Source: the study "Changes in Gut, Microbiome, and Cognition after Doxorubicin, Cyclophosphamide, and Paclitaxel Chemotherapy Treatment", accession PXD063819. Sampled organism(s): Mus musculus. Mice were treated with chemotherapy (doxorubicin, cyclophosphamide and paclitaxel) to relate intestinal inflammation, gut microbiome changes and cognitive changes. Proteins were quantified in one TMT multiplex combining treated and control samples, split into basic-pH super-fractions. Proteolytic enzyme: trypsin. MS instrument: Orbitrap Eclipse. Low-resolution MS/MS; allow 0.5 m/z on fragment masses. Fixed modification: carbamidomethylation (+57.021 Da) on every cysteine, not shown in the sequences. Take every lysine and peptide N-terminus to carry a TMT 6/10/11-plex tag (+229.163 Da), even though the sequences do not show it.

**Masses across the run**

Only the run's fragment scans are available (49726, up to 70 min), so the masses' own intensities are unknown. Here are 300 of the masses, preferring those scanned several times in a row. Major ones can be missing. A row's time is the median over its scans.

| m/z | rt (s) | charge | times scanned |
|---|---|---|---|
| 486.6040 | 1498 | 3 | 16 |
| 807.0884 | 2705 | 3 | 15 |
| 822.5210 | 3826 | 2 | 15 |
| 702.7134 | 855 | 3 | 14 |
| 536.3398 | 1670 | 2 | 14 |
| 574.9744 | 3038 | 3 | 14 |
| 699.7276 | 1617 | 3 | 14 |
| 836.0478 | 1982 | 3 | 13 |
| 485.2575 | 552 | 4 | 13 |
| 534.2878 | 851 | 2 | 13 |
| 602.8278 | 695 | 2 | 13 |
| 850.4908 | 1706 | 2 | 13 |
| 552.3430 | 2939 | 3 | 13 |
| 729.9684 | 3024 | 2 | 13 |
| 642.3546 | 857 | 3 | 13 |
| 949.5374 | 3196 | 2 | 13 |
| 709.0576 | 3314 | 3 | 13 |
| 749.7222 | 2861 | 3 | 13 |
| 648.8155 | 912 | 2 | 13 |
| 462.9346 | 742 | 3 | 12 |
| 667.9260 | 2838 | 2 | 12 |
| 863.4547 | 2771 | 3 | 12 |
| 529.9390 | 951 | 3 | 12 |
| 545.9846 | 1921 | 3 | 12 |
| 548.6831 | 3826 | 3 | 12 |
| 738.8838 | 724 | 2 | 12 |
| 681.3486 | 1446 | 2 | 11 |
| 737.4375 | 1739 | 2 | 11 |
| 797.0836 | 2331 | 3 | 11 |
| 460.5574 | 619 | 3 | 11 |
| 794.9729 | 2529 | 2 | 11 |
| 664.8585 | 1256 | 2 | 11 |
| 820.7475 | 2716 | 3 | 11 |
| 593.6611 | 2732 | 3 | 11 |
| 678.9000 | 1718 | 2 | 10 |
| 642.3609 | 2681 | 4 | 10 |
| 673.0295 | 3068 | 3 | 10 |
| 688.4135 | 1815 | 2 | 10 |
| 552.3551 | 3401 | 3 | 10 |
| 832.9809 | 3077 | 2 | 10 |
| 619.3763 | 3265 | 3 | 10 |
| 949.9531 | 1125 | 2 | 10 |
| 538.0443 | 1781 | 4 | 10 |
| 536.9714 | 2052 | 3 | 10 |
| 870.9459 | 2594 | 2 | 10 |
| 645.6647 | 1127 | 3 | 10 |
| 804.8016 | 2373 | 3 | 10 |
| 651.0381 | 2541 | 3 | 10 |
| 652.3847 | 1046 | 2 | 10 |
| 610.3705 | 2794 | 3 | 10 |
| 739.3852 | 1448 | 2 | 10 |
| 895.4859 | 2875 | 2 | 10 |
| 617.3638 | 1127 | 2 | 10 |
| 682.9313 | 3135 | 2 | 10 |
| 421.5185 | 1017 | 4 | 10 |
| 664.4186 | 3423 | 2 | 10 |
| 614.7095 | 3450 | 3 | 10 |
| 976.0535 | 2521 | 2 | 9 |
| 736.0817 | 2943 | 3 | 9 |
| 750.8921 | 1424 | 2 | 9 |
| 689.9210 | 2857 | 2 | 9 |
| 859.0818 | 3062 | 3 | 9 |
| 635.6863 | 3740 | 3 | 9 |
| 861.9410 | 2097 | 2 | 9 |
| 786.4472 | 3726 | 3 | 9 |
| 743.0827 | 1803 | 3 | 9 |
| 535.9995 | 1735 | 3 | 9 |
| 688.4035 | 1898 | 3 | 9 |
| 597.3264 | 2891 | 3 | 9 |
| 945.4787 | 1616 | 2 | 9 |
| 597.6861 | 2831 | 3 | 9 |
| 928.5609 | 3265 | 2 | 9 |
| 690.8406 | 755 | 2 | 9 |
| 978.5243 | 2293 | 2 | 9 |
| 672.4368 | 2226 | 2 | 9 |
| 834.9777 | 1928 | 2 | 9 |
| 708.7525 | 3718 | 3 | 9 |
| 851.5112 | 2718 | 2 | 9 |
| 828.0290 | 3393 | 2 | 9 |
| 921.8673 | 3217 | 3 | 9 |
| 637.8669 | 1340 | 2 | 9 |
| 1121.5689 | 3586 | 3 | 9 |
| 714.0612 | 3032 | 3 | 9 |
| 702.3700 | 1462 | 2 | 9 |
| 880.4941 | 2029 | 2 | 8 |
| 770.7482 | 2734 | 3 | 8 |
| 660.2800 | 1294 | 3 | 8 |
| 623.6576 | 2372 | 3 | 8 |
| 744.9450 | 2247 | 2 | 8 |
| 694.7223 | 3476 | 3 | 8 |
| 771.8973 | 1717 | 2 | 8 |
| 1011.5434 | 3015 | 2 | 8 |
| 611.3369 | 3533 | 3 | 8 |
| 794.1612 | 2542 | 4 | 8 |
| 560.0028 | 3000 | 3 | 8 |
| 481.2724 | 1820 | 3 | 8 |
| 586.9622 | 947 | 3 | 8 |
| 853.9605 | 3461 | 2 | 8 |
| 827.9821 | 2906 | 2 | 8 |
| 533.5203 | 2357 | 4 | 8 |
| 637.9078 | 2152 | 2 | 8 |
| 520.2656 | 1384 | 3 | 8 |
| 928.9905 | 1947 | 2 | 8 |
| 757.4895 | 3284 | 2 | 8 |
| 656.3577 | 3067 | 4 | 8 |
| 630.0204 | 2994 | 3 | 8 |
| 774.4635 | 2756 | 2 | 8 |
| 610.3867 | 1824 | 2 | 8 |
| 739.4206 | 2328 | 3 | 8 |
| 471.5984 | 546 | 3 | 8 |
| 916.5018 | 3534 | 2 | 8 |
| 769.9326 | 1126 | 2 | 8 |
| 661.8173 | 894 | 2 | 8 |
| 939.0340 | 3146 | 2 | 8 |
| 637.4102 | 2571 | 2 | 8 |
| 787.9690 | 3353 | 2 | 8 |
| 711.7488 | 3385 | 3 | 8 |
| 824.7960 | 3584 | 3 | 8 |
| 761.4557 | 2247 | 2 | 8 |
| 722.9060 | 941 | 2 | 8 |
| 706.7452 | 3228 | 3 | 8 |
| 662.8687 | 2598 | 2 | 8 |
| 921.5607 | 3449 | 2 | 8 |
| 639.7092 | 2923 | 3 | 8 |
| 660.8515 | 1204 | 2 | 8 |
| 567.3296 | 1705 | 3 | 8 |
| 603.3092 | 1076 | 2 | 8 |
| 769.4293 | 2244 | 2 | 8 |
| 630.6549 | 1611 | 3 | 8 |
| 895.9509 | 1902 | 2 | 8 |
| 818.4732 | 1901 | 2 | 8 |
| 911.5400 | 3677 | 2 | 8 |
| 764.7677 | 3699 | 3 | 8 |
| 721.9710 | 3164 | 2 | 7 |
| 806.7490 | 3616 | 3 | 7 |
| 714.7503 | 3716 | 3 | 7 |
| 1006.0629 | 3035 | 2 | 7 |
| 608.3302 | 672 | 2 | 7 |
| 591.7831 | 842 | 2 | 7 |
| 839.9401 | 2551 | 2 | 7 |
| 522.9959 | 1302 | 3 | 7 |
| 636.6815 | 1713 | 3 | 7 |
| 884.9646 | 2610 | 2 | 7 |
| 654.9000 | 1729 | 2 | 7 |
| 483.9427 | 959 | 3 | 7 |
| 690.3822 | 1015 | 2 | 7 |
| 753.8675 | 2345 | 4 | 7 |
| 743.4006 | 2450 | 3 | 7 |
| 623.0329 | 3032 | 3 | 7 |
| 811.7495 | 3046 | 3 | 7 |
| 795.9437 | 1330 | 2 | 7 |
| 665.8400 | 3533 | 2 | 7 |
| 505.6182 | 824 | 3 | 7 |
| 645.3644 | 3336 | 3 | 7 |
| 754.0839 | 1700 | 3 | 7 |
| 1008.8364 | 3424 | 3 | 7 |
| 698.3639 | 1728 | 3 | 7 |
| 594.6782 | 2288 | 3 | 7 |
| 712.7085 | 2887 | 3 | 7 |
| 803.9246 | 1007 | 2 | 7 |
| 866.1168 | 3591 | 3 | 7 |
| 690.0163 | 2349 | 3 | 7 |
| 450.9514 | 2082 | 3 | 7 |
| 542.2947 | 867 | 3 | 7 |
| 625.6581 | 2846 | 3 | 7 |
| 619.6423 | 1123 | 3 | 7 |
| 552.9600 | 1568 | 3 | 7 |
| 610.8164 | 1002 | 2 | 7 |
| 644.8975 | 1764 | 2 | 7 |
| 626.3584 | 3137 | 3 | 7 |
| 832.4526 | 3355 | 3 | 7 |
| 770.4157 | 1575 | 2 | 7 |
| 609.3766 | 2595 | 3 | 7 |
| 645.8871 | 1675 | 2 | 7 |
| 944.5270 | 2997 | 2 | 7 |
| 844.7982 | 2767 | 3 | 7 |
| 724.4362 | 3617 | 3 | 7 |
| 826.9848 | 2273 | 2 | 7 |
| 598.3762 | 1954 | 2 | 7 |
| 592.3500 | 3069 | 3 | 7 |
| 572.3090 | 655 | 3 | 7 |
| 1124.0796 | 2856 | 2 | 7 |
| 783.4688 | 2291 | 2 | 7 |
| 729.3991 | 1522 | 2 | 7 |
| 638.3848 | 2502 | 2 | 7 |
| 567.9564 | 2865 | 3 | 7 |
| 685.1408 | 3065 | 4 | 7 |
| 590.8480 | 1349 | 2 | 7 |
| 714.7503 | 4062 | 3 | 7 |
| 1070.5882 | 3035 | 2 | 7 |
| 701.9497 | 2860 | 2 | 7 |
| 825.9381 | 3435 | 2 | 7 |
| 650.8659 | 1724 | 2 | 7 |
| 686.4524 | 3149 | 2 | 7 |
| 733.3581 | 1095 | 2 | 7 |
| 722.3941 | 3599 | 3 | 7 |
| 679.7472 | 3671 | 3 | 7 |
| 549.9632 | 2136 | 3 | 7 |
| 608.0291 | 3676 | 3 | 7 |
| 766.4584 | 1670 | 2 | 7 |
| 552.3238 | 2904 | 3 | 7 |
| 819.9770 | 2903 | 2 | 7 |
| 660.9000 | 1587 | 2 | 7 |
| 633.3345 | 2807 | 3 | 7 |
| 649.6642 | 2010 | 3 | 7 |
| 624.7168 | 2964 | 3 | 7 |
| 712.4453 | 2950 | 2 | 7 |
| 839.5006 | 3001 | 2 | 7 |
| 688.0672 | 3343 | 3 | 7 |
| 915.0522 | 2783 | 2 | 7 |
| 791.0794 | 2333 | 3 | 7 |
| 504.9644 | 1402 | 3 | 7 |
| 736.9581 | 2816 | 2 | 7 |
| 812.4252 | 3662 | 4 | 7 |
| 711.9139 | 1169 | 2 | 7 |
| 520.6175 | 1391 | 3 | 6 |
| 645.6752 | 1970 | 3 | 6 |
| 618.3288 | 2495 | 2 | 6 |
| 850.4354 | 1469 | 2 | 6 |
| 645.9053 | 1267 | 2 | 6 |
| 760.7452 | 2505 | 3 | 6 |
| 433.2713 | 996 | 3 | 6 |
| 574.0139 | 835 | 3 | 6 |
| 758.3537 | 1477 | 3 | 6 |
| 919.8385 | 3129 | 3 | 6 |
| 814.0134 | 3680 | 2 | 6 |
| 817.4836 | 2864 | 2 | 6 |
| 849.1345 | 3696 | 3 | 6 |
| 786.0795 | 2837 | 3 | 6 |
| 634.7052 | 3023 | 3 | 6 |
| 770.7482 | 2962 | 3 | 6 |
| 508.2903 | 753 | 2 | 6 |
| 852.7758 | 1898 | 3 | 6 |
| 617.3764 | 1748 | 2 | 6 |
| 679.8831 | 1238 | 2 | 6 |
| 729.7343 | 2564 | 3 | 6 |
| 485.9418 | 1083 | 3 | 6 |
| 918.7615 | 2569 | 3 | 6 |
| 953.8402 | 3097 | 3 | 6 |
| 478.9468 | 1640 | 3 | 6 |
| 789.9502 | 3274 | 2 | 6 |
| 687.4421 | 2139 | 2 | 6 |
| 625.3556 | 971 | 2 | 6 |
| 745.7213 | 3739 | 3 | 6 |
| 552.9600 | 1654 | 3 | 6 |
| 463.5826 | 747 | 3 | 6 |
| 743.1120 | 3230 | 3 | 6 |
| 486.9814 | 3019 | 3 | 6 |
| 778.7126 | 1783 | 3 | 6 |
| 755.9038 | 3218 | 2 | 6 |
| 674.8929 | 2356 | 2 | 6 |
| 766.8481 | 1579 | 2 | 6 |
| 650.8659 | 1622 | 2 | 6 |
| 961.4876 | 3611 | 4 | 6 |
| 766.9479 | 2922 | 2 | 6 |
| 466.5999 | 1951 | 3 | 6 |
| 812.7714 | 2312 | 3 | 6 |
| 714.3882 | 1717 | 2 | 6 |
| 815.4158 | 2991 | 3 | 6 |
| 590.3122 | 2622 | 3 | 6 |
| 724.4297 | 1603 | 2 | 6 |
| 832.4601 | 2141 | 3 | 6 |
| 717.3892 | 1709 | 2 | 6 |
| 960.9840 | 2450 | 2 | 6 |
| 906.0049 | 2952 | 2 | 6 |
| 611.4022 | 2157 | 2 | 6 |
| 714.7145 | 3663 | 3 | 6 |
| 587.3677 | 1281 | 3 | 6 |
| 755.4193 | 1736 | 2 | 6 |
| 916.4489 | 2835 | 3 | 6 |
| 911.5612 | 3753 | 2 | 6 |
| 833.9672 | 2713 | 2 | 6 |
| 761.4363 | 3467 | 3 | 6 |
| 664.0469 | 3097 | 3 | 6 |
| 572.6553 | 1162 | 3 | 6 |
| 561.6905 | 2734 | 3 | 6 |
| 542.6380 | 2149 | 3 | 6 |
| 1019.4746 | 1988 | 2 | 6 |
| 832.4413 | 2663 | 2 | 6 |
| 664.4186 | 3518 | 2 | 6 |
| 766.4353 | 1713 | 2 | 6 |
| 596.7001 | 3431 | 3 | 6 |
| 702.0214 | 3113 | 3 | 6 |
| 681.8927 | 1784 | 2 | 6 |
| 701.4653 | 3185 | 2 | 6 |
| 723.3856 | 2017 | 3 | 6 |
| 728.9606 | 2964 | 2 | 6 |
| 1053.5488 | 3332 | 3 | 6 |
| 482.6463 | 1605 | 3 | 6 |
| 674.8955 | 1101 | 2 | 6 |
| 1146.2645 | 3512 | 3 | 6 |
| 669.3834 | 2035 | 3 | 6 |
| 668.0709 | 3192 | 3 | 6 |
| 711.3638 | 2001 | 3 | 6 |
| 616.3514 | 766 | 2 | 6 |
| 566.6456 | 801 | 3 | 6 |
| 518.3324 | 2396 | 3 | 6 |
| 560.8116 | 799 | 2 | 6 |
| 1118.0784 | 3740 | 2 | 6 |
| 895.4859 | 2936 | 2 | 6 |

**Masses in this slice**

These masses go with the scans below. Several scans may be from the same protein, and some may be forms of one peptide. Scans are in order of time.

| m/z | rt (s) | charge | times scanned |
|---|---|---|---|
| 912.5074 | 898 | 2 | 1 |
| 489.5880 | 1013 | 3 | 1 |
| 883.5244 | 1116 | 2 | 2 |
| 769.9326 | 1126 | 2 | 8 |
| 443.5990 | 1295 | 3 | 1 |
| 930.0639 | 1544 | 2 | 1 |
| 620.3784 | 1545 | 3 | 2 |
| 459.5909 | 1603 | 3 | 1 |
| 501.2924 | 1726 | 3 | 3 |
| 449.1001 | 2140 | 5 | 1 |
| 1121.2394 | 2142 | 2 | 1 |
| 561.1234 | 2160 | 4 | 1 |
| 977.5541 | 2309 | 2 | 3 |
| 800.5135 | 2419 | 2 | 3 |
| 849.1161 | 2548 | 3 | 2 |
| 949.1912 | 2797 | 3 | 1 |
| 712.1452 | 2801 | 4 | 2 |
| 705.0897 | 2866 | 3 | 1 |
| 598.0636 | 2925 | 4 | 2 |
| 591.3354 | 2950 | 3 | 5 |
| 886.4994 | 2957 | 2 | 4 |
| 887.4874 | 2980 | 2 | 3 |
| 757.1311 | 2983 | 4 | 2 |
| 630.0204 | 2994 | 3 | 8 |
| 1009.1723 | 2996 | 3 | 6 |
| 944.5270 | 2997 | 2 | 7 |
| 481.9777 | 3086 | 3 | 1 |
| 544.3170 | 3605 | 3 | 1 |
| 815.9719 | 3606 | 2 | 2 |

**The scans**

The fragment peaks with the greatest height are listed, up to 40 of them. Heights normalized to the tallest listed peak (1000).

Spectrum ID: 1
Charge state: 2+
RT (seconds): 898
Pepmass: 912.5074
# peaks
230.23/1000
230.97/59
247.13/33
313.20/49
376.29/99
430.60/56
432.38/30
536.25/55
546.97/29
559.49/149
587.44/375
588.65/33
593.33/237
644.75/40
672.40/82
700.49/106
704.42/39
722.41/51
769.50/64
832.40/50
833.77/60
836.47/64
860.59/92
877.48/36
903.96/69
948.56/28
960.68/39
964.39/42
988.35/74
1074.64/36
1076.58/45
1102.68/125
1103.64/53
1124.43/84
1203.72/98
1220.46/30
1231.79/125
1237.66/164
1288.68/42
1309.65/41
Candidates:
1. KLCQNEGCK	confident, 99%
Fragment matches: 376.29 y(1)+, 536.25 y(2)+, 593.33 y(3)+, 722.41 y(4)+, 836.47 y(5)+, 964.39 y(6)+, 1124.43 y(7)+, 1237.66 y(8)+, 587.44 b(1)+, 700.49 b(2)+, 860.59 b(3)+, 1102.68 b(5)+, 1231.79 b(6)+, 1288.68 b(7)+, 704.42 y(4)-H2O+, 559.49 a(1)+, 672.40 a(2)+, 960.68 a(4)+, 1074.64 a(5)+, 1203.72 a(6)+, 1103.64 b(5)+ isotope

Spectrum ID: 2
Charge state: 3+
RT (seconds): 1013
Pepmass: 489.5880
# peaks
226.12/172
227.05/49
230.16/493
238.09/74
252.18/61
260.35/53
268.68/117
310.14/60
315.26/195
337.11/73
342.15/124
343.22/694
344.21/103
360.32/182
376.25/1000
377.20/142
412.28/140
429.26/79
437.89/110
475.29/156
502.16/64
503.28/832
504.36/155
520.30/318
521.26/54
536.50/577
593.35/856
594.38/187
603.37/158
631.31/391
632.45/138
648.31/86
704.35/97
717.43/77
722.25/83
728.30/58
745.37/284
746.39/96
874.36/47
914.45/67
Against scan 1, this peptide measures about 357.26 Da lighter. The peaks in common include scan 1's y(1)+, y(3)+ and y(4)+. Moved by the same mass: that scan's b(2)+ to 343.22 (b(1)+ here), b(3)+ to 503.28 (b(2)+ here), b(5)+ to 745.37 (b(4)+ here), b(6)+ to 874.36 (b(5)+ here).
Candidates:
1. LCQNEGCK	confident, 99%
Fragment matches: 376.25 y(1)+, 268.68 y(2)++, 593.35 y(3)+, 722.25 y(4)+, 343.22 b(1)+, 503.28 b(2)+, 252.18 b(2)++, 631.31 b(3)+, 745.37 b(4)+, 874.36 b(5)+, 437.89 b(5)++, 704.35 y(4)-H2O+, 728.30 b(4)-NH3+, 914.45 b(6)-NH3+, 315.26 a(1)+, 475.29 a(2)+, 603.37 a(3)+, 377.20 y(1)+ isotope, 504.36 b(2)+ isotope, 594.38 y(3)+ isotope, 632.45 b(3)+ isotope, 746.39 b(4)+ isotope

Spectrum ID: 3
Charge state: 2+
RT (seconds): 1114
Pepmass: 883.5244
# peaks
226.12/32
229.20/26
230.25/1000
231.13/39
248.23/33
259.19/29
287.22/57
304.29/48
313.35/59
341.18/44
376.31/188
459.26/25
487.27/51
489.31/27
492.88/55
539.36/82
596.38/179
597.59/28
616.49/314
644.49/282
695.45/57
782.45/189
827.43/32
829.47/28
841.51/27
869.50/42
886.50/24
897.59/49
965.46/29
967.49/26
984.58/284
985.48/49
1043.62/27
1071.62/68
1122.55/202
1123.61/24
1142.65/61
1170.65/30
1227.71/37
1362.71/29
Candidates:
1. GKPQDSVGYK	confident, 99%
Fragment matches: 376.31 y(1)+, 539.36 y(2)+, 596.38 y(3)+, 695.45 y(4)+, 782.45 y(5)+, 897.59 y(6)+, 1122.55 y(8)+, 287.22 b(1)+, 644.49 b(2)+, 869.50 b(4)+, 984.58 b(5)+, 1071.62 b(6)+, 1170.65 b(7)+, 1227.71 b(8)+, 967.49 b(5)-NH3+, 259.19 a(1)+, 616.49 a(2)+, 841.51 a(4)+, 1043.62 a(6)+, 1142.65 a(7)+, 1362.71 a(9)+, 985.48 b(5)+ isotope, 1123.61 y(8)+ isotope

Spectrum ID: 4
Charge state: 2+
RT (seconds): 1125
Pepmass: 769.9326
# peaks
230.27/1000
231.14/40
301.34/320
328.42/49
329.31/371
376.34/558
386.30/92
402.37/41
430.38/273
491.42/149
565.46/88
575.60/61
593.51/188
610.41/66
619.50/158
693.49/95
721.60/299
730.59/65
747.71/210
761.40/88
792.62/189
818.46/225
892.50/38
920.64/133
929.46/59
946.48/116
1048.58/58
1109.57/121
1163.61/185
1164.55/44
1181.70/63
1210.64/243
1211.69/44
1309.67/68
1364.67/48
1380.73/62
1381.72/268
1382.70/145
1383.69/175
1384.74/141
Candidates:
1. VTYQAQQDK	confident, 99%
Fragment matches: 376.34 y(1)+, 491.42 y(2)+, 619.50 y(3)+, 747.71 y(4)+, 818.46 y(5)+, 946.48 y(6)+, 1109.57 y(7)+, 1210.64 y(8)+, 329.31 b(1)+, 430.38 b(2)+, 593.51 b(3)+, 721.60 b(4)+, 792.62 b(5)+, 920.64 b(6)+, 1048.58 b(7)+, 1163.61 b(8)+, 730.59 y(4)-NH3+, 929.46 y(6)-NH3+, 575.60 b(3)-H2O+, 301.34 a(1)+, 402.37 a(2)+, 565.46 a(3)+, 693.49 a(4)+, 892.50 a(6)+, 1164.55 b(8)+ isotope, 1211.69 y(8)+ isotope

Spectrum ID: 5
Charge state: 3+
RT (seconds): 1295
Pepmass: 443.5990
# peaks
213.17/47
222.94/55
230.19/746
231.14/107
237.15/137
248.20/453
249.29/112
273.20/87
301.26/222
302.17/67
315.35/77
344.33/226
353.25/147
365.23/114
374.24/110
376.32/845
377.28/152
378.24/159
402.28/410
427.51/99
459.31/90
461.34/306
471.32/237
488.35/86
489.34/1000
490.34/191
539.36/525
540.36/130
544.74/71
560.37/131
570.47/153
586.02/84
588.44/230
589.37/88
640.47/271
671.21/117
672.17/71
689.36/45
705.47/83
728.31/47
Candidates:
1. ATSVTTYK	confident, 99%
Fragment matches: 376.32 y(1)+, 539.36 y(2)+, 640.47 y(3)+, 301.26 b(1)+, 402.28 b(2)+, 489.34 b(3)+, 588.44 b(4)+, 689.36 b(5)+, 471.32 b(3)-H2O+, 273.20 a(1)+, 374.24 a(2)+, 461.34 a(3)+, 377.28 y(1)+ isotope, 490.34 b(3)+ isotope, 540.36 y(2)+ isotope, 589.37 b(4)+ isotope

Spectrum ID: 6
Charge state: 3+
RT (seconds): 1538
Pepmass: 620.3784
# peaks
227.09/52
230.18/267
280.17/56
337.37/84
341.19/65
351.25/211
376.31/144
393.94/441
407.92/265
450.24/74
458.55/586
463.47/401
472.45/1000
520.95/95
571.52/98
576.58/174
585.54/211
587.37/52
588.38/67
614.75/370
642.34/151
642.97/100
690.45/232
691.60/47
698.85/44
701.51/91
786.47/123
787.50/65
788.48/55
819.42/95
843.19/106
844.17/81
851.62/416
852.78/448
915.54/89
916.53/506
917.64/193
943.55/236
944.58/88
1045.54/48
Candidates:
1. KNLEPENLSK	confident, 99%
Fragment matches: 376.31 y(1)+, 463.47 y(2)+, 690.45 y(4)+, 819.42 y(5)+, 916.53 y(6)+, 458.55 y(6)++, 1045.54 y(7)+, 587.37 b(1)+, 701.51 b(2)+, 351.25 b(2)++, 407.92 b(3)++, 943.55 b(4)+, 472.45 b(4)++, 520.95 b(5)++, 585.54 b(6)++, 642.34 b(7)++, 698.85 b(8)++, 576.58 b(6)-H2O++ or y(3)+, 614.75 parent-H2O+++, 691.60 y(4)+ isotope, 917.64 y(6)+ isotope, 944.58 b(4)+ isotope

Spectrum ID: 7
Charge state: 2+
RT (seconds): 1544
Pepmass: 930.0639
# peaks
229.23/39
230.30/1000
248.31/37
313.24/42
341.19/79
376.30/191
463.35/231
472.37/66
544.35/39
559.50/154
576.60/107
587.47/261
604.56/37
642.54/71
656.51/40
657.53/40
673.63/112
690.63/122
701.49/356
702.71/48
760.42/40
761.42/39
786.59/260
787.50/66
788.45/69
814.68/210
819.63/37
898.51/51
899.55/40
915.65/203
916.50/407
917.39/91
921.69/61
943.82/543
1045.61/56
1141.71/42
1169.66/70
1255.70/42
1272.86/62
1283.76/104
The same neutral mass as scan 6, in a different charge state and at about the same time. The peaks in common include that scan's b(4)+, b(7)++, y(1)+, y(2)+, y(4)+, y(5)+, y(6)+ and y(7)+.
Candidates:
1. KNLEPENLSK	confident, 99%
Fragment matches: 376.30 y(1)+, 463.35 y(2)+, 576.60 y(3)+, 690.63 y(4)+, 819.63 y(5)+, 916.50 y(6)+, 1045.61 y(7)+, 1272.86 y(9)+, 587.47 b(1)+, 701.49 b(2)+, 814.68 b(3)+, 943.82 b(4)+, 1169.66 b(6)+, 1283.76 b(7)+, 642.54 b(7)++, 898.51 y(6)-H2O+, 559.50 a(1)+, 673.63 a(2)+, 786.59 a(3)+, 915.65 a(4)+, 917.39 y(6)+ isotope

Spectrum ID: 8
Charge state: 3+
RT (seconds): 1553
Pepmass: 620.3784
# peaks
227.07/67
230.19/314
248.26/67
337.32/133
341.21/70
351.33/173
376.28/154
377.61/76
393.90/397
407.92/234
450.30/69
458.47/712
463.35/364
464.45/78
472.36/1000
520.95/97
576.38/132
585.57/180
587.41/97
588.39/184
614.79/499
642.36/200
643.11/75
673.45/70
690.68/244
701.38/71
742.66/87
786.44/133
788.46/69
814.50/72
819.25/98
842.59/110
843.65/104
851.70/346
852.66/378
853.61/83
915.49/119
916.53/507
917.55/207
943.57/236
The same precursor as scan 6 and at about the same time. Shared peaks include scan 6's b(4)++, b(5)++, b(6)++, b(7)++, y(1)+, y(2)+, y(6)+ and y(6)++.
Candidates:
1. KNLEPENLSK	confident, 99%
Fragment matches: 376.28 y(1)+, 463.35 y(2)+, 576.38 y(3)+, 916.53 y(6)+, 458.47 y(6)++, 587.41 b(1)+, 701.38 b(2)+, 351.33 b(2)++, 814.50 b(3)+, 407.92 b(3)++, 943.57 b(4)+, 472.36 b(4)++, 520.95 b(5)++, 585.57 b(6)++, 642.36 b(7)++, 742.66 b(9)++, 464.45 y(2)+ isotope, 917.55 y(6)+ isotope

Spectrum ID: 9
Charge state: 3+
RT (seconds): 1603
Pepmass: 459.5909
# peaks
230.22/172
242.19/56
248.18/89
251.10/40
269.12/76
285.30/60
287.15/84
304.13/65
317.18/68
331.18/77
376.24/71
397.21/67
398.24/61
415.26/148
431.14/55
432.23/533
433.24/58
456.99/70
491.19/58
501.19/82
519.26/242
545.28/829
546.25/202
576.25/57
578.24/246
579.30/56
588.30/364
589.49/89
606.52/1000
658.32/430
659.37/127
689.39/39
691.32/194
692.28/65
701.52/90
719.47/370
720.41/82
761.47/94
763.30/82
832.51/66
Candidates:
1. SDSSIILQER	confident, 99%
Fragment matches: 304.13 y(2)+, 545.28 y(4)+, 658.32 y(5)+, 317.18 b(1)+, 519.26 b(3)+, 719.47 b(5)+, 832.51 b(6)+, 287.15 y(2)-NH3+, 501.19 b(3)-H2O+, 588.30 b(4)-H2O+, 491.19 a(3)+, 415.26 y(3)-NH3+ or b(2)-NH3+, 432.23 y(3)+ or b(2)+, 546.25 y(4)+ isotope, 589.49 b(4)-H2O+ isotope, 659.37 y(5)+ isotope, 720.41 b(5)+ isotope

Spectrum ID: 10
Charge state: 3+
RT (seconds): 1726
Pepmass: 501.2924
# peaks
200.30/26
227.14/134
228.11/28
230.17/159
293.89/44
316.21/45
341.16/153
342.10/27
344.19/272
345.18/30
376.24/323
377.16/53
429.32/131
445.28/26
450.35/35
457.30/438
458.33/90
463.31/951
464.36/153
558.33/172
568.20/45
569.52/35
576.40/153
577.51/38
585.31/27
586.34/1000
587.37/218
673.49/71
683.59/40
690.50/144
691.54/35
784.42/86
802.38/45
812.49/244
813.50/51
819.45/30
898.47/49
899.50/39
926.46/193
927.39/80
Against scan 7, this peptide measures about 357.26 Da lighter. Shared peaks include scan 7's y(1)+, y(2)+, y(3)+, y(4)+ and y(5)+. Shifted by that mass: scan 7's b(2)+ to 344.19 (b(1)+ here), b(3)+ to 457.30 (b(2)+ here), b(4)+ to 586.34 (b(3)+ here), b(6)+ to 812.49 (b(5)+ here), b(7)+ to 926.46 (b(6)+ here).
Candidates:
1. NLEPENLSK	confident, 99%
Fragment matches: 376.24 y(1)+, 463.31 y(2)+, 576.40 y(3)+, 690.50 y(4)+, 819.45 y(5)+, 344.19 b(1)+, 457.30 b(2)+, 586.34 b(3)+, 812.49 b(5)+, 926.46 b(6)+, 445.28 y(2)-H2O+, 316.21 a(1)+, 429.32 a(2)+, 558.33 a(3)+, 784.42 a(5)+, 377.16 y(1)+ isotope, 458.33 b(2)+ isotope, 464.36 y(2)+ isotope, 577.51 y(3)+ isotope, 587.37 b(3)+ isotope, 691.54 y(4)+ isotope, 813.50 b(5)+ isotope, 927.39 b(6)+ isotope

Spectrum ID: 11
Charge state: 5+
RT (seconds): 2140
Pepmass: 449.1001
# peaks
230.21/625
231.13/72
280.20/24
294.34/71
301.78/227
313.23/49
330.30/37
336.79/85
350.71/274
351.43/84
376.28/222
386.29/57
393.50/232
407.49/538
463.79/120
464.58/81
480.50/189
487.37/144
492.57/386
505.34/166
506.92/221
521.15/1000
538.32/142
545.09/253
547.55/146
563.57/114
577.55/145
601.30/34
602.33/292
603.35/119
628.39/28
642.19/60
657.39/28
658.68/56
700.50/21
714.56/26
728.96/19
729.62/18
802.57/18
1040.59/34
Candidates:
1. KLILGGLEKPEK	confident, 99%
Fragment matches: 376.28 y(1)+, 505.34 y(2)+, 602.33 y(3)+, 301.78 y(3)++, 480.50 y(4)++, 545.09 y(5)++, 601.30 y(6)++, 658.68 y(8)++, 294.34 b(1)++, 700.50 b(2)+, 350.71 b(2)++, 407.49 b(3)++, 463.79 b(4)++, 492.57 b(5)++, 1040.59 b(6)+, 521.15 b(6)++, 577.55 b(7)++, 642.19 b(8)++, 547.55 b(9)+++, 487.37 y(2)-H2O+, 603.35 y(3)+ isotope

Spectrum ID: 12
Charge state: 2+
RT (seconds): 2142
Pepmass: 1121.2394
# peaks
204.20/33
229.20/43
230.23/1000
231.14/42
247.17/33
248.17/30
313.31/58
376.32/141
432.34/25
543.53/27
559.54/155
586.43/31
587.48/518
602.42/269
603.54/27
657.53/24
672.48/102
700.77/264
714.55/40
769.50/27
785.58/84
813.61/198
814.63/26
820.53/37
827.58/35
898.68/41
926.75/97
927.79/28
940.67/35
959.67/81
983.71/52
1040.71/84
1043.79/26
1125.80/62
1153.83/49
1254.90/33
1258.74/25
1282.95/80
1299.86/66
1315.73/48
Same neutral mass as scan 11, at another charge and at about the same time. Shared peaks include that scan's b(6)+, y(1)+ and y(3)+.
Candidates:
1. KLILGGLEKPEK	confident, 99%
Fragment matches: 376.32 y(1)+, 602.42 y(3)+, 959.67 y(4)+, 1258.74 y(7)+, 1315.73 y(8)+, 587.48 b(1)+, 813.61 b(3)+, 926.75 b(4)+, 983.71 b(5)+, 1040.71 b(6)+, 1153.83 b(7)+, 1282.95 b(8)+, 559.54 a(1)+, 672.48 a(2)+, 785.58 a(3)+, 898.68 a(4)+, 1125.80 a(7)+, 1254.90 a(8)+, 603.54 y(3)+ isotope, 814.63 b(3)+ isotope, 927.79 b(4)+ isotope

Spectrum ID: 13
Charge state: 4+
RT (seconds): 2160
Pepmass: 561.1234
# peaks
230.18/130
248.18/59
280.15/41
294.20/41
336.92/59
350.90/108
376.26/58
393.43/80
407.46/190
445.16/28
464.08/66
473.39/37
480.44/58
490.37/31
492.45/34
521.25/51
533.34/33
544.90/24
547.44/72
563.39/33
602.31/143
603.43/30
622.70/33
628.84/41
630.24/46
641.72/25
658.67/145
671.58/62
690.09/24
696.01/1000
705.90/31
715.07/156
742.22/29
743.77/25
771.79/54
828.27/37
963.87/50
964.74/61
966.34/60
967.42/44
Same neutral mass as scan 11, at another charge and at about the same time. Recurring here: scan 11's b(2)++, b(3)++, y(1)+, y(3)+ and y(8)++.
Candidates:
1. KLILGGLEKPEK	confident, 99%
Fragment matches: 376.26 y(1)+, 602.31 y(3)+, 658.67 y(8)++, 715.07 y(9)++, 828.27 y(11)++, 350.90 b(2)++, 407.46 b(3)++, 603.43 y(3)+ isotope

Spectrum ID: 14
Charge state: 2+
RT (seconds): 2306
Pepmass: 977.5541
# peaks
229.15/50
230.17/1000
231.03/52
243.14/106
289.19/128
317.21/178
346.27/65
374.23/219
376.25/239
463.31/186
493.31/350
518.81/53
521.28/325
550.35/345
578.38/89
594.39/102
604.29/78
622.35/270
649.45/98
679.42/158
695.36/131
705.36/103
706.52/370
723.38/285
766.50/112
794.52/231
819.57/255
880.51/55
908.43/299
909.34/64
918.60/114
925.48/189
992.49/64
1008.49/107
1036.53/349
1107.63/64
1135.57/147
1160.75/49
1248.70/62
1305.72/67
Candidates:
1. SGFTTANQVLGVSSK	confident, 99%
Fragment matches: 376.25 y(1)+, 463.31 y(2)+, 550.35 y(3)+, 649.45 y(4)+, 706.52 y(5)+, 819.57 y(6)+, 918.60 y(7)+, 1160.75 y(9)+, 317.21 b(1)+, 374.23 b(2)+, 521.28 b(3)+, 622.35 b(4)+, 723.38 b(5)+, 794.52 b(6)+, 908.43 b(7)+, 1036.53 b(8)+, 1135.57 b(9)+, 1248.70 b(10)+, 1305.72 b(11)+, 604.29 b(4)-H2O+, 705.36 b(5)-H2O+, 289.19 a(1)+, 346.27 a(2)+, 493.31 a(3)+, 594.39 a(4)+, 695.36 a(5)+, 766.50 a(6)+, 880.51 a(7)+, 1008.49 a(8)+, 1107.63 a(9)+, 909.34 b(7)+ isotope

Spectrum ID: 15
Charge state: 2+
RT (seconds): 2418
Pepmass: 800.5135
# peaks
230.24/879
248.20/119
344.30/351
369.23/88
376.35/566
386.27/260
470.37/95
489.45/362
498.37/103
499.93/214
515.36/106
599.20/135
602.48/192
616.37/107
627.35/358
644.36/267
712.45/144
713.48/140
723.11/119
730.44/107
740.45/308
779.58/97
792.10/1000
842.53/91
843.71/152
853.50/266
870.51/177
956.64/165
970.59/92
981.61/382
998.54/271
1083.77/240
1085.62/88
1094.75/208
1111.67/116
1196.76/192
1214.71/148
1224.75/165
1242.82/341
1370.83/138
Candidates:
1. REEILQILK	confident, 99%
Fragment matches: 376.35 y(1)+, 489.45 y(2)+, 602.48 y(3)+, 730.44 y(4)+, 843.71 y(5)+, 956.64 y(6)+, 1085.62 y(7)+, 1214.71 y(8)+, 386.27 b(1)+, 515.36 b(2)+, 644.36 b(3)+, 870.51 b(5)+, 998.54 b(6)+, 499.93 b(6)++, 1111.67 b(7)+, 1224.75 b(8)+, 712.45 y(4)-H2O+, 498.37 b(2)-NH3+, 627.35 b(3)-NH3+, 740.45 b(4)-NH3+, 853.50 b(5)-NH3+, 981.61 b(6)-NH3+, 616.37 a(3)+, 842.53 a(5)+, 970.59 a(6)+, 1196.76 y(8)-H2O+ or a(8)+

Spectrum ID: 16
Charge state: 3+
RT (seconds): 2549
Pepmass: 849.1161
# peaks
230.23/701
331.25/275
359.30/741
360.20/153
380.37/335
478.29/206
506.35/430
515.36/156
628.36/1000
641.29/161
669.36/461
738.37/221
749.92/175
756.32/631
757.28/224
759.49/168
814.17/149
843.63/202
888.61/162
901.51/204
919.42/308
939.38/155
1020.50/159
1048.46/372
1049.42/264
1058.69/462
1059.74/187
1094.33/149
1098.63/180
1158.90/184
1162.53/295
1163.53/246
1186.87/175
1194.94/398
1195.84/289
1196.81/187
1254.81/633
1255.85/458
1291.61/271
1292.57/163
Candidates:
1. EFYSYENEPVGIENLKR	confident, 99%
Fragment matches: 759.49 y(4)+, 380.37 y(4)++, 888.61 y(5)+, 1058.69 y(7)+, 1254.81 y(9)+, 628.36 y(9)++, 749.92 y(11)++, 814.17 y(12)++, 939.38 y(14)++, 1094.33 y(16)++, 359.30 b(1)+, 506.35 b(2)+, 669.36 b(3)+, 756.32 b(4)+, 919.42 b(5)+, 1048.46 b(6)+, 1162.53 b(7)+, 1291.61 b(8)+, 515.36 y(2)-NH3+, 738.37 b(4)-H2O+, 901.51 b(5)-H2O+, 331.25 a(1)+, 478.29 a(2)+, 641.29 a(3)+, 1020.50 y(15)++ or a(6)+, 360.20 b(1)+ isotope, 757.28 b(4)+ isotope, 1049.42 b(6)+ isotope, 1059.74 y(7)+ isotope, 1163.53 b(7)+ isotope, 1255.85 y(9)+ isotope, 1292.57 b(8)+ isotope

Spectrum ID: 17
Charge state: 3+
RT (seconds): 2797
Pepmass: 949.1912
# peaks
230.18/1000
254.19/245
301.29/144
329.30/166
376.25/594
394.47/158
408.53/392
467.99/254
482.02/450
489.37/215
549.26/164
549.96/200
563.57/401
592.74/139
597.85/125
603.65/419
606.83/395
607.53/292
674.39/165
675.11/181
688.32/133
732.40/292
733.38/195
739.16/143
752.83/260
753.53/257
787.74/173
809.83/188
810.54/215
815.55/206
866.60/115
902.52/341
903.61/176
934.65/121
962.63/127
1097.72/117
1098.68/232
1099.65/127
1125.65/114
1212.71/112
Candidates:
1. VKEFYSYENEPVGIENLK	confident, 99%
Fragment matches: 376.25 y(1)+, 489.37 y(2)+, 603.65 y(3)+, 732.40 y(4)+, 902.52 y(6)+, 1098.68 y(8)+, 549.96 y(8)++, 329.30 b(1)+, 815.55 b(3)+, 408.53 b(3)++, 962.63 b(4)+, 482.02 b(4)++, 1125.65 b(5)+, 563.57 b(5)++, 1212.71 b(6)+, 606.83 b(6)++, 688.32 b(7)++, 752.83 b(8)++, 809.83 b(9)++, 301.29 a(1)+, 934.65 a(4)+, 1097.72 a(5)+, 903.61 y(6)+ isotope, 1099.65 y(8)+ isotope

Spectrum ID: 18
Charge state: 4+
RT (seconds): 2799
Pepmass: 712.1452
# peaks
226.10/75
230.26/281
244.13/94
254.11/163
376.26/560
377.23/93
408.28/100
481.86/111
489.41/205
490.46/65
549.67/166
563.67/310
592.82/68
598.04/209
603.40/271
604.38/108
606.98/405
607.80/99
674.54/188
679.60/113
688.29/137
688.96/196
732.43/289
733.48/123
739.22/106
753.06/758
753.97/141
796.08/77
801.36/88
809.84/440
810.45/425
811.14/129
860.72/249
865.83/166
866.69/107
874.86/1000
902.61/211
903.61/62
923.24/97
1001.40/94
The same neutral mass as scan 17, at another charge and at about the same time. Recurring here: that scan's b(7)++, b(8)++, b(9)++, y(1)+, y(2)+, y(3)+, y(4)+ and y(6)+.
Candidates:
1. VKEFYSYENEPVGIENLK	confident, 99%
Fragment matches: 376.26 y(1)+, 489.41 y(2)+, 603.40 y(3)+, 732.43 y(4)+, 902.61 y(6)+, 408.28 b(3)++, 481.86 b(4)++, 563.67 b(5)++, 606.98 b(6)++, 688.29 b(7)++, 753.06 b(8)++, 809.84 b(9)++, 874.86 b(10)++, 923.24 b(11)++, 377.23 y(1)+ isotope, 490.46 y(2)+ isotope, 604.38 y(3)+ isotope, 733.48 y(4)+ isotope, 903.61 y(6)+ isotope

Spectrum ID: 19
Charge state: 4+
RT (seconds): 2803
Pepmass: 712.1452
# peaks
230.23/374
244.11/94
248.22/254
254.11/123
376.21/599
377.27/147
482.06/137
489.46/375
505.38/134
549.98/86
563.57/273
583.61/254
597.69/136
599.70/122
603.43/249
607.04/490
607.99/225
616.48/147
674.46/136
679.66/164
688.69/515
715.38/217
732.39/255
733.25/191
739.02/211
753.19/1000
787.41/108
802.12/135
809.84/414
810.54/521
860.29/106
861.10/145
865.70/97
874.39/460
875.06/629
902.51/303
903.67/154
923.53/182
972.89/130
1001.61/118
The same precursor as scan 18 and at about the same time. Shared peaks include scan 18's b(8)++, b(9)++, b(10)++, y(1)+, y(2)+, y(3)+, y(4)+ and y(6)+.
Candidates:
1. VKEFYSYENEPVGIENLK	confident, 99%
Fragment matches: 376.21 y(1)+, 489.46 y(2)+, 603.43 y(3)+, 732.39 y(4)+, 902.51 y(6)+, 1001.61 y(7)+, 549.98 y(8)++, 861.10 y(13)++, 482.06 b(4)++, 563.57 b(5)++, 607.04 b(6)++, 688.69 b(7)++, 753.19 b(8)++, 809.84 b(9)++, 874.39 b(10)++, 972.89 b(12)++, 715.38 y(4)-NH3+, 787.41 a(3)+, 377.27 y(1)+ isotope, 903.67 y(6)+ isotope

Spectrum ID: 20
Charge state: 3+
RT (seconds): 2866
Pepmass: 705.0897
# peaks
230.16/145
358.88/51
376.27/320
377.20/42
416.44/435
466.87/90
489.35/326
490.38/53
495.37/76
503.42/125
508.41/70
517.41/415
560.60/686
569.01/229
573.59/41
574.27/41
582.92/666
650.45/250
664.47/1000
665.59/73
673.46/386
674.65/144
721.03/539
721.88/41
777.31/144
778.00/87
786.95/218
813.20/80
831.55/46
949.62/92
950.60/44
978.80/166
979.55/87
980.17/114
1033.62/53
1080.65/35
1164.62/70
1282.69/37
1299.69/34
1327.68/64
Candidates:
1. KEDTTMYLLALK	confident, 99%
Fragment matches: 376.27 y(1)+, 489.35 y(2)+, 560.60 y(3)+, 673.46 y(4)+, 949.62 y(6)+, 1080.65 y(7)+, 1282.69 y(9)+, 358.88 b(2)++, 831.55 b(3)+, 416.44 b(3)++, 1033.62 b(5)+, 517.41 b(5)++, 1164.62 b(6)+, 582.92 b(6)++, 1327.68 b(7)+, 664.47 b(7)++, 721.03 b(8)++, 777.31 b(9)++, 813.20 b(10)++, 466.87 b(4)++ or y(6)-NH3++, 377.20 y(1)+ isotope, 490.38 y(2)+ isotope, 674.65 y(4)+ isotope, 950.60 y(6)+ isotope

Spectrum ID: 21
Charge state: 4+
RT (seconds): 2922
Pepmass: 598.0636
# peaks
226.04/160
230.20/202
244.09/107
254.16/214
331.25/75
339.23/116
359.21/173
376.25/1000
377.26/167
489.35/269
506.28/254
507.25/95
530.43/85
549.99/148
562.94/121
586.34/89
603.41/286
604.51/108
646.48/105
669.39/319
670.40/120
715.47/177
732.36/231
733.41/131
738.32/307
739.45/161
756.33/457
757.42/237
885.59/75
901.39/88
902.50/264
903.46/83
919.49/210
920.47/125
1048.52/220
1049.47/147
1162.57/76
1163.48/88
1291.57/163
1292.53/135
Compared with scan 16, the neutral mass is about 156.10 Da lighter. Shared peaks include scan 16's b(1)+, b(2)+, b(3)+, b(4)+, b(5)+, b(6)+, b(7)+ and b(8)+. Shifted by that mass, divided by the ion's charge: scan 16's y(4)+ to 603.41 (y(3)+ here), y(5)+ to 732.36 (y(4)+ here), y(7)+ to 902.50 (y(6)+ here), y(9)++ to 549.99 (y(8)++ here).
Candidates:
1. EFYSYENEPVGIENLK	confident, 99%
Fragment matches: 376.25 y(1)+, 489.35 y(2)+, 603.41 y(3)+, 732.36 y(4)+, 902.50 y(6)+, 549.99 y(8)++, 359.21 b(1)+, 506.28 b(2)+, 669.39 b(3)+, 756.33 b(4)+, 919.49 b(5)+, 1048.52 b(6)+, 1162.57 b(7)+, 1291.57 b(8)+, 646.48 b(8)++, 586.34 y(3)-NH3+, 715.47 y(4)-NH3+, 738.32 b(4)-H2O+, 901.39 b(5)-H2O+, 331.25 a(1)+, 377.26 y(1)+ isotope, 507.25 b(2)+ isotope, 604.51 y(3)+ isotope, 670.40 b(3)+ isotope, 733.41 y(4)+ isotope, 739.45 b(4)-H2O+ isotope, 757.42 b(4)+ isotope, 903.46 y(6)+ isotope, 920.47 b(5)+ isotope, 1049.47 b(6)+ isotope, 1292.53 b(8)+ isotope

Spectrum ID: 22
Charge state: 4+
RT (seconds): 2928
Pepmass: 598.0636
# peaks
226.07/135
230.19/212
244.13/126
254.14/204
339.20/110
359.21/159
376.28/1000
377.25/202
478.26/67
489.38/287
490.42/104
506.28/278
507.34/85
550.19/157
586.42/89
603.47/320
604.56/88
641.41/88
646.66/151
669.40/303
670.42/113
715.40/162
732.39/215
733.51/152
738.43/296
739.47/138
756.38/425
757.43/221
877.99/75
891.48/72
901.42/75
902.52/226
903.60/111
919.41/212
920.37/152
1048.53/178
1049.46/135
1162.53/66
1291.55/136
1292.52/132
The same precursor as scan 21 and at about the same time. Shared peaks include that scan's b(8)+, b(8)++, y(1)+, y(2)+, y(3)+, y(4)+, y(6)+ and y(8)++.
Candidates:
1. EFYSYENEPVGIENLK	confident, 99%
Fragment matches: 376.28 y(1)+, 489.38 y(2)+, 603.47 y(3)+, 732.39 y(4)+, 902.52 y(6)+, 550.19 y(8)++, 359.21 b(1)+, 506.28 b(2)+, 669.40 b(3)+, 756.38 b(4)+, 919.41 b(5)+, 1048.53 b(6)+, 1162.53 b(7)+, 1291.55 b(8)+, 646.66 b(8)++, 586.42 y(3)-NH3+, 715.40 y(4)-NH3+, 738.43 b(4)-H2O+, 901.42 b(5)-H2O+, 478.26 a(2)+, 641.41 a(3)+, 891.48 a(5)+, 377.25 y(1)+ isotope, 490.42 y(2)+ isotope, 507.34 b(2)+ isotope, 604.56 y(3)+ isotope, 670.42 b(3)+ isotope, 739.47 b(4)-H2O+ isotope, 757.43 b(4)+ isotope, 903.60 y(6)+ isotope, 920.37 b(5)+ isotope, 1049.46 b(6)+ isotope, 1292.52 b(8)+ isotope

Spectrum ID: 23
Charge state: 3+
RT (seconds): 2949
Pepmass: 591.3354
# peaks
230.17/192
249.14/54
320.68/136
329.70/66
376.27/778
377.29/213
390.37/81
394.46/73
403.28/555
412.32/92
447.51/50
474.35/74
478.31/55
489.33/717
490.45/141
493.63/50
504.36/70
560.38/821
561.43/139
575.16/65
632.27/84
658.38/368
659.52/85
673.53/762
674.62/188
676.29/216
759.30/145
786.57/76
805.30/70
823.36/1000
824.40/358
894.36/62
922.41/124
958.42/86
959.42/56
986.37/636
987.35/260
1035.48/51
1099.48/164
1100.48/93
Relative to scan 20, the neutral mass is about 341.26 Da lighter. Shared peaks include that scan's y(1)+, y(2)+, y(3)+ and y(4)+. Moved by the same mass, divided by the ion's charge: scan 20's b(6)+ to 823.36 (b(5)+ here), b(6)++ to 412.32 (b(5)++ here), b(7)+ to 986.37 (b(6)+ here), b(7)++ to 493.63 (b(6)++ here).
Candidates:
1. EDTTM[Oxidation]YLLALK	confident, 99%
Fragment matches: 376.27 y(1)+, 489.33 y(2)+, 560.38 y(3)+, 673.53 y(4)+, 786.57 y(5)+, 474.35 b(2)+, 575.16 b(3)+, 676.29 b(4)+, 823.36 b(5)+, 412.32 b(5)++, 986.37 b(6)+, 493.63 b(6)++, 1099.48 b(7)+, 658.38 b(4)-H2O+, 805.30 b(5)-H2O+, 403.28 b(5)-H2O++, 958.42 a(6)+, 377.29 y(1)+ isotope, 490.45 y(2)+ isotope, 561.43 y(3)+ isotope, 659.52 b(4)-H2O+ isotope, 674.62 y(4)+ isotope, 824.40 b(5)+ isotope, 987.35 b(6)+ isotope, 1100.48 b(7)+ isotope

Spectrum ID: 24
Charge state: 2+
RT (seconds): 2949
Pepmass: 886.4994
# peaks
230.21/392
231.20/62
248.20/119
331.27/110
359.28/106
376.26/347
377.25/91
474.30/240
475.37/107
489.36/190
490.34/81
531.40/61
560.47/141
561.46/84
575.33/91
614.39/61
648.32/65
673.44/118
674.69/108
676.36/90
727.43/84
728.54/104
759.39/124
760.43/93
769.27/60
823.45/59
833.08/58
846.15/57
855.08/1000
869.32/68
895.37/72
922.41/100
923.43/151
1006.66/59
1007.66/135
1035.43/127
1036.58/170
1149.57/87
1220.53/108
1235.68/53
The same neutral mass as scan 23, at another charge and at about the same time. Shared peaks include that scan's b(2)+, b(3)+, b(4)+, b(5)+, y(1)+, y(2)+, y(3)+ and y(4)+.
Candidates:
1. EDTTM[Oxidation]YLLALK	confident, 99%
Fragment matches: 376.26 y(1)+, 489.36 y(2)+, 560.47 y(3)+, 673.44 y(4)+, 359.28 b(1)+, 474.30 b(2)+, 575.33 b(3)+, 676.36 b(4)+, 823.45 b(5)+, 331.27 a(1)+, 648.32 a(4)+, 377.25 y(1)+ isotope, 490.34 y(2)+ isotope

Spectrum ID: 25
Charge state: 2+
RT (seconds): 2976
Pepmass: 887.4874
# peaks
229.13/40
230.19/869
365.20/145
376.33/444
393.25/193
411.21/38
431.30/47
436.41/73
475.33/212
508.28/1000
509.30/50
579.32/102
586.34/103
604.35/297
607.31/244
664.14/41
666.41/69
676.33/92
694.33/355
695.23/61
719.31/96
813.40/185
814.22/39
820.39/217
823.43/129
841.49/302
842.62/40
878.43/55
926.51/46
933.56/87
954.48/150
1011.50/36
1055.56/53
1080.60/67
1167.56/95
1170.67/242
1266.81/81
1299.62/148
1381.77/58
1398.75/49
Candidates:
1. YDVSFITDEVK	confident, 99%
Fragment matches: 376.33 y(1)+, 475.33 y(2)+, 604.35 y(3)+, 719.31 y(4)+, 820.39 y(5)+, 411.21 y(5)++, 933.56 y(6)+, 1080.60 y(7)+, 1167.56 y(8)+, 1266.81 y(9)+, 1381.77 y(10)+, 393.25 b(1)+, 508.28 b(2)+, 607.31 b(3)+, 694.33 b(4)+, 841.49 b(5)+, 954.48 b(6)+, 1055.56 b(7)+, 1170.67 b(8)+, 1299.62 b(9)+, 1398.75 b(10)+, 586.34 y(3)-H2O+, 676.33 b(4)-H2O+, 823.43 b(5)-H2O+, 365.20 a(1)+, 579.32 a(3)+, 666.41 a(4)+, 813.40 a(5)+, 926.51 a(6)+, 878.43 parent-H2O++, 509.30 b(2)+ isotope, 695.23 b(4)+ isotope, 842.62 b(5)+ isotope

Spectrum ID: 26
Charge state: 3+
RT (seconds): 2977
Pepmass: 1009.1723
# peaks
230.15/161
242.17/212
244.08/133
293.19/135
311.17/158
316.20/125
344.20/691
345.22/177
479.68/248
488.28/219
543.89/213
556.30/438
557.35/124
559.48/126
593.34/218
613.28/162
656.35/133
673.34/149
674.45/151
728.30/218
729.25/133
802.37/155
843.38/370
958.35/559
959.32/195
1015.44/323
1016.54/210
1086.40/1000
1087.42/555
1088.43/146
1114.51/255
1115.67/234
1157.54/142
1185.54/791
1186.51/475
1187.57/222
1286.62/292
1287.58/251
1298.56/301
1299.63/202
Candidates:
1. NPDGDDDQVIQVTITAVNVENAGQQR	confident, 99%
Fragment matches: 488.28 y(4)+, 673.34 y(6)+, 802.37 y(7)+, 1015.44 y(9)+, 1114.51 y(10)+, 1185.54 y(11)+, 1286.62 y(12)+, 344.20 b(1)+, 556.30 b(3)+, 613.28 b(4)+, 728.30 b(5)+, 843.38 b(6)+, 958.35 b(7)+, 479.68 b(7)++, 1086.40 b(8)+, 543.89 b(8)++, 1298.56 b(10)+, 656.35 y(6)-NH3+, 316.20 a(1)+, 593.34 y(11)++ or b(9)++, 557.35 b(3)+ isotope, 729.25 b(5)+ isotope, 959.32 b(7)+ isotope, 1016.54 y(9)+ isotope, 1087.42 b(8)+ isotope, 1186.51 y(11)+ isotope, 1287.58 y(12)+ isotope, 1299.63 b(10)+ isotope

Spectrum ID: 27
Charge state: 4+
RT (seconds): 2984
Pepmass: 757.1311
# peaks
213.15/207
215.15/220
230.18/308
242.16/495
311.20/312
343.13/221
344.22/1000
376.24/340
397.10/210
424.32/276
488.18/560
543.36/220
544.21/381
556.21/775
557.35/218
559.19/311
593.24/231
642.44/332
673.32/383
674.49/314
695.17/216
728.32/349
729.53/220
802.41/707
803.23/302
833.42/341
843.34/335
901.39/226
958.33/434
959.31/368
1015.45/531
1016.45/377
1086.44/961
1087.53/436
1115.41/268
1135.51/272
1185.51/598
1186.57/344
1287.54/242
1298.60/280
Same neutral mass as scan 26, in a different charge state and at about the same time. Shared peaks include scan 26's b(6)+, b(7)+, b(8)+, b(10)+, y(4)+, y(6)+, y(7)+ and y(9)+.
Candidates:
1. NPDGDDDQVIQVTITAVNVENAGQQR	confident, 99%
Fragment matches: 488.18 y(4)+, 559.19 y(5)+, 673.32 y(6)+, 802.41 y(7)+, 901.39 y(8)+, 1015.45 y(9)+, 344.22 b(1)+, 556.21 b(3)+, 728.32 b(5)+, 843.34 b(6)+, 958.33 b(7)+, 1086.44 b(8)+, 1298.60 b(10)+, 593.24 y(11)++ or b(9)++, 1185.51 b(9)+ or y(11)+, 557.35 b(3)+ isotope, 803.23 y(7)+ isotope, 1016.45 y(9)+ isotope, 1087.53 b(8)+ isotope

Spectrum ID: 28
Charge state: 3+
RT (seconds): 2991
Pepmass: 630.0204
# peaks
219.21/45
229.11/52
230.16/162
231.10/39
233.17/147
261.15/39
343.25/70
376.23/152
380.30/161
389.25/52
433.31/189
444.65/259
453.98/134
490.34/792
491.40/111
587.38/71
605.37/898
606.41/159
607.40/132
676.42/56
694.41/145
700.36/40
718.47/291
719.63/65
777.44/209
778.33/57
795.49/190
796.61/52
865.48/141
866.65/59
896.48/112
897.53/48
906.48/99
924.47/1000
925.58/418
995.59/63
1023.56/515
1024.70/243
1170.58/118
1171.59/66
Candidates:
1. LTYSTEVFLDGGK	confident, 99%
Fragment matches: 376.23 y(1)+, 433.31 y(2)+, 490.34 y(3)+, 605.37 y(4)+, 718.47 y(5)+, 865.48 y(6)+, 343.25 b(1)+, 694.41 b(4)+, 795.49 b(5)+, 924.47 b(6)+, 1023.56 b(7)+, 1170.58 b(8)+, 587.38 y(4)-H2O+, 676.42 b(4)-H2O+, 777.44 b(5)-H2O+, 906.48 b(6)-H2O+, 453.98 b(6)-H2O++, 896.48 a(6)+, 995.59 a(7)+, 491.40 y(3)+ isotope, 606.41 y(4)+ isotope, 719.63 y(5)+ isotope, 778.33 b(5)-H2O+ isotope, 796.61 b(5)+ isotope, 866.65 y(6)+ isotope, 925.58 b(6)+ isotope, 1024.70 b(7)+ isotope, 1171.59 b(8)+ isotope

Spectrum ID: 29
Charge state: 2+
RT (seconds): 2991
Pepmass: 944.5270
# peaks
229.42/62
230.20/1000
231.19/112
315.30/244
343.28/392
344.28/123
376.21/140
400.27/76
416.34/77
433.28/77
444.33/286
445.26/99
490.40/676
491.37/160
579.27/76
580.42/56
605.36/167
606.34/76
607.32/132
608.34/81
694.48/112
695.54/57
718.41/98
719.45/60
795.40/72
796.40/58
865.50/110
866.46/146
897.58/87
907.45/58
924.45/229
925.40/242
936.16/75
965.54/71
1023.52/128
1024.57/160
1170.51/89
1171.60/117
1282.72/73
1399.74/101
Same neutral mass as scan 28, in a different charge state and at about the same time. Shared peaks include scan 28's b(7)+, b(8)+, y(1)+, y(2)+, y(3)+, y(4)+, y(5)+ and y(6)+.
Candidates:
1. LTYSTEVFLDGGK	confident, 99%
Fragment matches: 376.21 y(1)+, 433.28 y(2)+, 490.40 y(3)+, 605.36 y(4)+, 718.41 y(5)+, 865.50 y(6)+, 343.28 b(1)+, 444.33 b(2)+, 607.32 b(3)+, 694.48 b(4)+, 795.40 b(5)+, 924.45 b(6)+, 1023.52 b(7)+, 1170.51 b(8)+, 907.45 b(6)-NH3+, 315.30 a(1)+, 579.27 a(3)+, 445.26 b(2)+ isotope, 491.37 y(3)+ isotope, 606.34 y(4)+ isotope, 695.54 b(4)+ isotope

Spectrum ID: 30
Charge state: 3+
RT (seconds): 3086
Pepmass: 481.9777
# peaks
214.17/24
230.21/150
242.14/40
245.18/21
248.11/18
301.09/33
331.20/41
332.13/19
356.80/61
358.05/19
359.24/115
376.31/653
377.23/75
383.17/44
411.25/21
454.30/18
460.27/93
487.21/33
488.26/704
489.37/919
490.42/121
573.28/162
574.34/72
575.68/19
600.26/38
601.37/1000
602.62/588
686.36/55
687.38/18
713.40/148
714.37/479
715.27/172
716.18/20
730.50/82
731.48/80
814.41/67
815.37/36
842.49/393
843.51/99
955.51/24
Relative to scan 15, the neutral mass is about 156.10 Da lighter. Shared peaks include scan 15's y(1)+, y(2)+, y(3)+ and y(4)+. Shifted by that mass: that scan's b(2)+ to 359.24 (b(1)+ here), b(3)+ to 488.26 (b(2)+ here), b(5)+ to 714.37 (b(4)+ here), b(6)+ to 842.49 (b(5)+ here), b(7)+ to 955.51 (b(6)+ here).
Candidates:
1. EEILQILK	confident, 99%
Fragment matches: 376.31 y(1)+, 489.37 y(2)+, 602.62 y(3)+, 730.50 y(4)+, 359.24 b(1)+, 488.26 b(2)+, 601.37 b(3)+, 714.37 b(4)+, 842.49 b(5)+, 955.51 b(6)+, 713.40 y(4)-NH3+, 356.80 y(4)-H2O++, 331.20 a(1)+, 460.27 a(2)+, 573.28 a(3)+, 377.23 y(1)+ isotope, 490.42 y(2)+ isotope, 715.27 b(4)+ isotope

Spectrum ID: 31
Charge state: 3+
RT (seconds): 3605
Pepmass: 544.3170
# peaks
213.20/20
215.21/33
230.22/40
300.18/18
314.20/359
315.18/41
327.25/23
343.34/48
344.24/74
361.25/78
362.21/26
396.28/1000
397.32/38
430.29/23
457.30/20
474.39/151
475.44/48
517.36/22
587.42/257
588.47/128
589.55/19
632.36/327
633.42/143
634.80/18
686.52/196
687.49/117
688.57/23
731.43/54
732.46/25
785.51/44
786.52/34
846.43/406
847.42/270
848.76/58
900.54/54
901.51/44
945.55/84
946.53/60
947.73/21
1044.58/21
Candidates:
1. ISSDVDVVLLWR	confident, 99%
Fragment matches: 361.25 y(2)+, 474.39 y(3)+, 587.42 y(4)+, 686.52 y(5)+, 785.51 y(6)+, 900.54 y(7)+, 343.34 b(1)+, 430.29 b(2)+, 517.36 b(3)+, 632.36 b(4)+, 731.43 b(5)+, 846.43 b(6)+, 945.55 b(7)+, 1044.58 b(8)+, 457.30 y(3)-NH3+, 362.21 y(2)+ isotope, 475.44 y(3)+ isotope, 588.47 y(4)+ isotope, 633.42 b(4)+ isotope, 732.46 b(5)+ isotope, 847.42 b(6)+ isotope, 946.53 b(7)+ isotope

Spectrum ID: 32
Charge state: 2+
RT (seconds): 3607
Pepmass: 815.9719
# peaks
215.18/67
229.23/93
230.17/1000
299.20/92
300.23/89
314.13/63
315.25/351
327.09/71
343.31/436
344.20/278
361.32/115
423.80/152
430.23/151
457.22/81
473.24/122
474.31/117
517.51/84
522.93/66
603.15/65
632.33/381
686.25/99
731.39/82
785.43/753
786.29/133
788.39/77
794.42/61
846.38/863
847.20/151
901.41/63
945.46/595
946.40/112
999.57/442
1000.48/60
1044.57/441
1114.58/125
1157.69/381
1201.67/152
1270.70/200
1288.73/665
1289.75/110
Same neutral mass as scan 31, in a different charge state and at about the same time. The peaks in common include that scan's b(5)+, b(6)+, b(7)+, b(8)+, y(2)+, y(3)+, y(5)+ and y(6)+.
Candidates:
1. ISSDVDVVLLWR	confident, 99%
Fragment matches: 361.32 y(2)+, 474.31 y(3)+, 686.25 y(5)+, 785.43 y(6)+, 999.57 y(8)+, 1114.58 y(9)+, 1201.67 y(10)+, 1288.73 y(11)+, 343.31 b(1)+, 430.23 b(2)+, 632.33 b(4)+, 731.39 b(5)+, 846.38 b(6)+, 945.46 b(7)+, 1044.57 b(8)+, 1157.69 b(9)+, 1270.70 b(10)+, 457.22 y(3)-NH3+, 315.25 a(1)+, 786.29 y(6)+ isotope, 847.20 b(6)+ isotope, 946.40 b(7)+ isotope, 1000.48 y(8)+ isotope, 1289.75 y(11)+ isotope

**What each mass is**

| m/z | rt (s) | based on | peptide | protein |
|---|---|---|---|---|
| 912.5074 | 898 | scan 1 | KLCQNEGCK | Mttp |
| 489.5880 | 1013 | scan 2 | LCQNEGCK | Mttp |
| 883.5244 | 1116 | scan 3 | GKPQDSVGYK | Mttp |
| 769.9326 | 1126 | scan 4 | VTYQAQQDK | Mttp |
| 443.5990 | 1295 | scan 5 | ATSVTTYK | Mttp |
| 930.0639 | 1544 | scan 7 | KNLEPENLSK | Mttp |
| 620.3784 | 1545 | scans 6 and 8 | KNLEPENLSK | Mttp |
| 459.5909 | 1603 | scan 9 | SDSSIILQER | Mttp |
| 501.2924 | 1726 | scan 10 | NLEPENLSK | Mttp |
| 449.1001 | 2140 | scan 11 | KLILGGLEKPEK | Mttp |
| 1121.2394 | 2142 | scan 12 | KLILGGLEKPEK | Mttp |
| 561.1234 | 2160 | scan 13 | KLILGGLEKPEK | Mttp |
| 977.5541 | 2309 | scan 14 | SGFTTANQVLGVSSK | Mttp |
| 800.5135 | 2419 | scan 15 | REEILQILK | Mttp |
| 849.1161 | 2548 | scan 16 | EFYSYENEPVGIENLKR | Mttp |
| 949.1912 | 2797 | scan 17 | VKEFYSYENEPVGIENLK | Mttp |
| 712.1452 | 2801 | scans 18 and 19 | VKEFYSYENEPVGIENLK | Mttp |
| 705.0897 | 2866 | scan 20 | KEDTTMYLLALK | Mttp |
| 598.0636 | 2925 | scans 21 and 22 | EFYSYENEPVGIENLK | Mttp |
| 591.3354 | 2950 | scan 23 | EDTTM[Oxidation]YLLALK | Mttp |
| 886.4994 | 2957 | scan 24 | EDTTM[Oxidation]YLLALK | Mttp |
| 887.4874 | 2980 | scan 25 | YDVSFITDEVK | Mttp |
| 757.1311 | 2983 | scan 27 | NPDGDDDQVIQVTITAVNVENAGQQR | Mttp |
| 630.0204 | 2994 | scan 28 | LTYSTEVFLDGGK | Mttp |
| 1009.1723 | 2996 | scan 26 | NPDGDDDQVIQVTITAVNVENAGQQR | Mttp |
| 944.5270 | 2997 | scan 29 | LTYSTEVFLDGGK | Mttp |
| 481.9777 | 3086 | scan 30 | EEILQILK | Mttp |
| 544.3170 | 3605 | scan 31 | ISSDVDVVLLWR | Mttp |
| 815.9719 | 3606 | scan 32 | ISSDVDVVLLWR | Mttp |

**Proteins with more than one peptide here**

- Scans 1, 2, 3, 4, 5, 6, 7, 8, 9, 10, 11, 12, 13, 14, 15, 16, 17, 18, 19, 20, 21, 22, 23, 24, 25, 26, 27, 28, 29, 30, 31 and 32: 21 peptides of Microsomal triglyceride transfer protein large subunit (Mttp, O08601). These scans cover residues 36-96, 132-150, 176-184, 199-221, 313-322, 341-349, 383-392, 438-446, 455-478 and 511-521 of its 894 residues.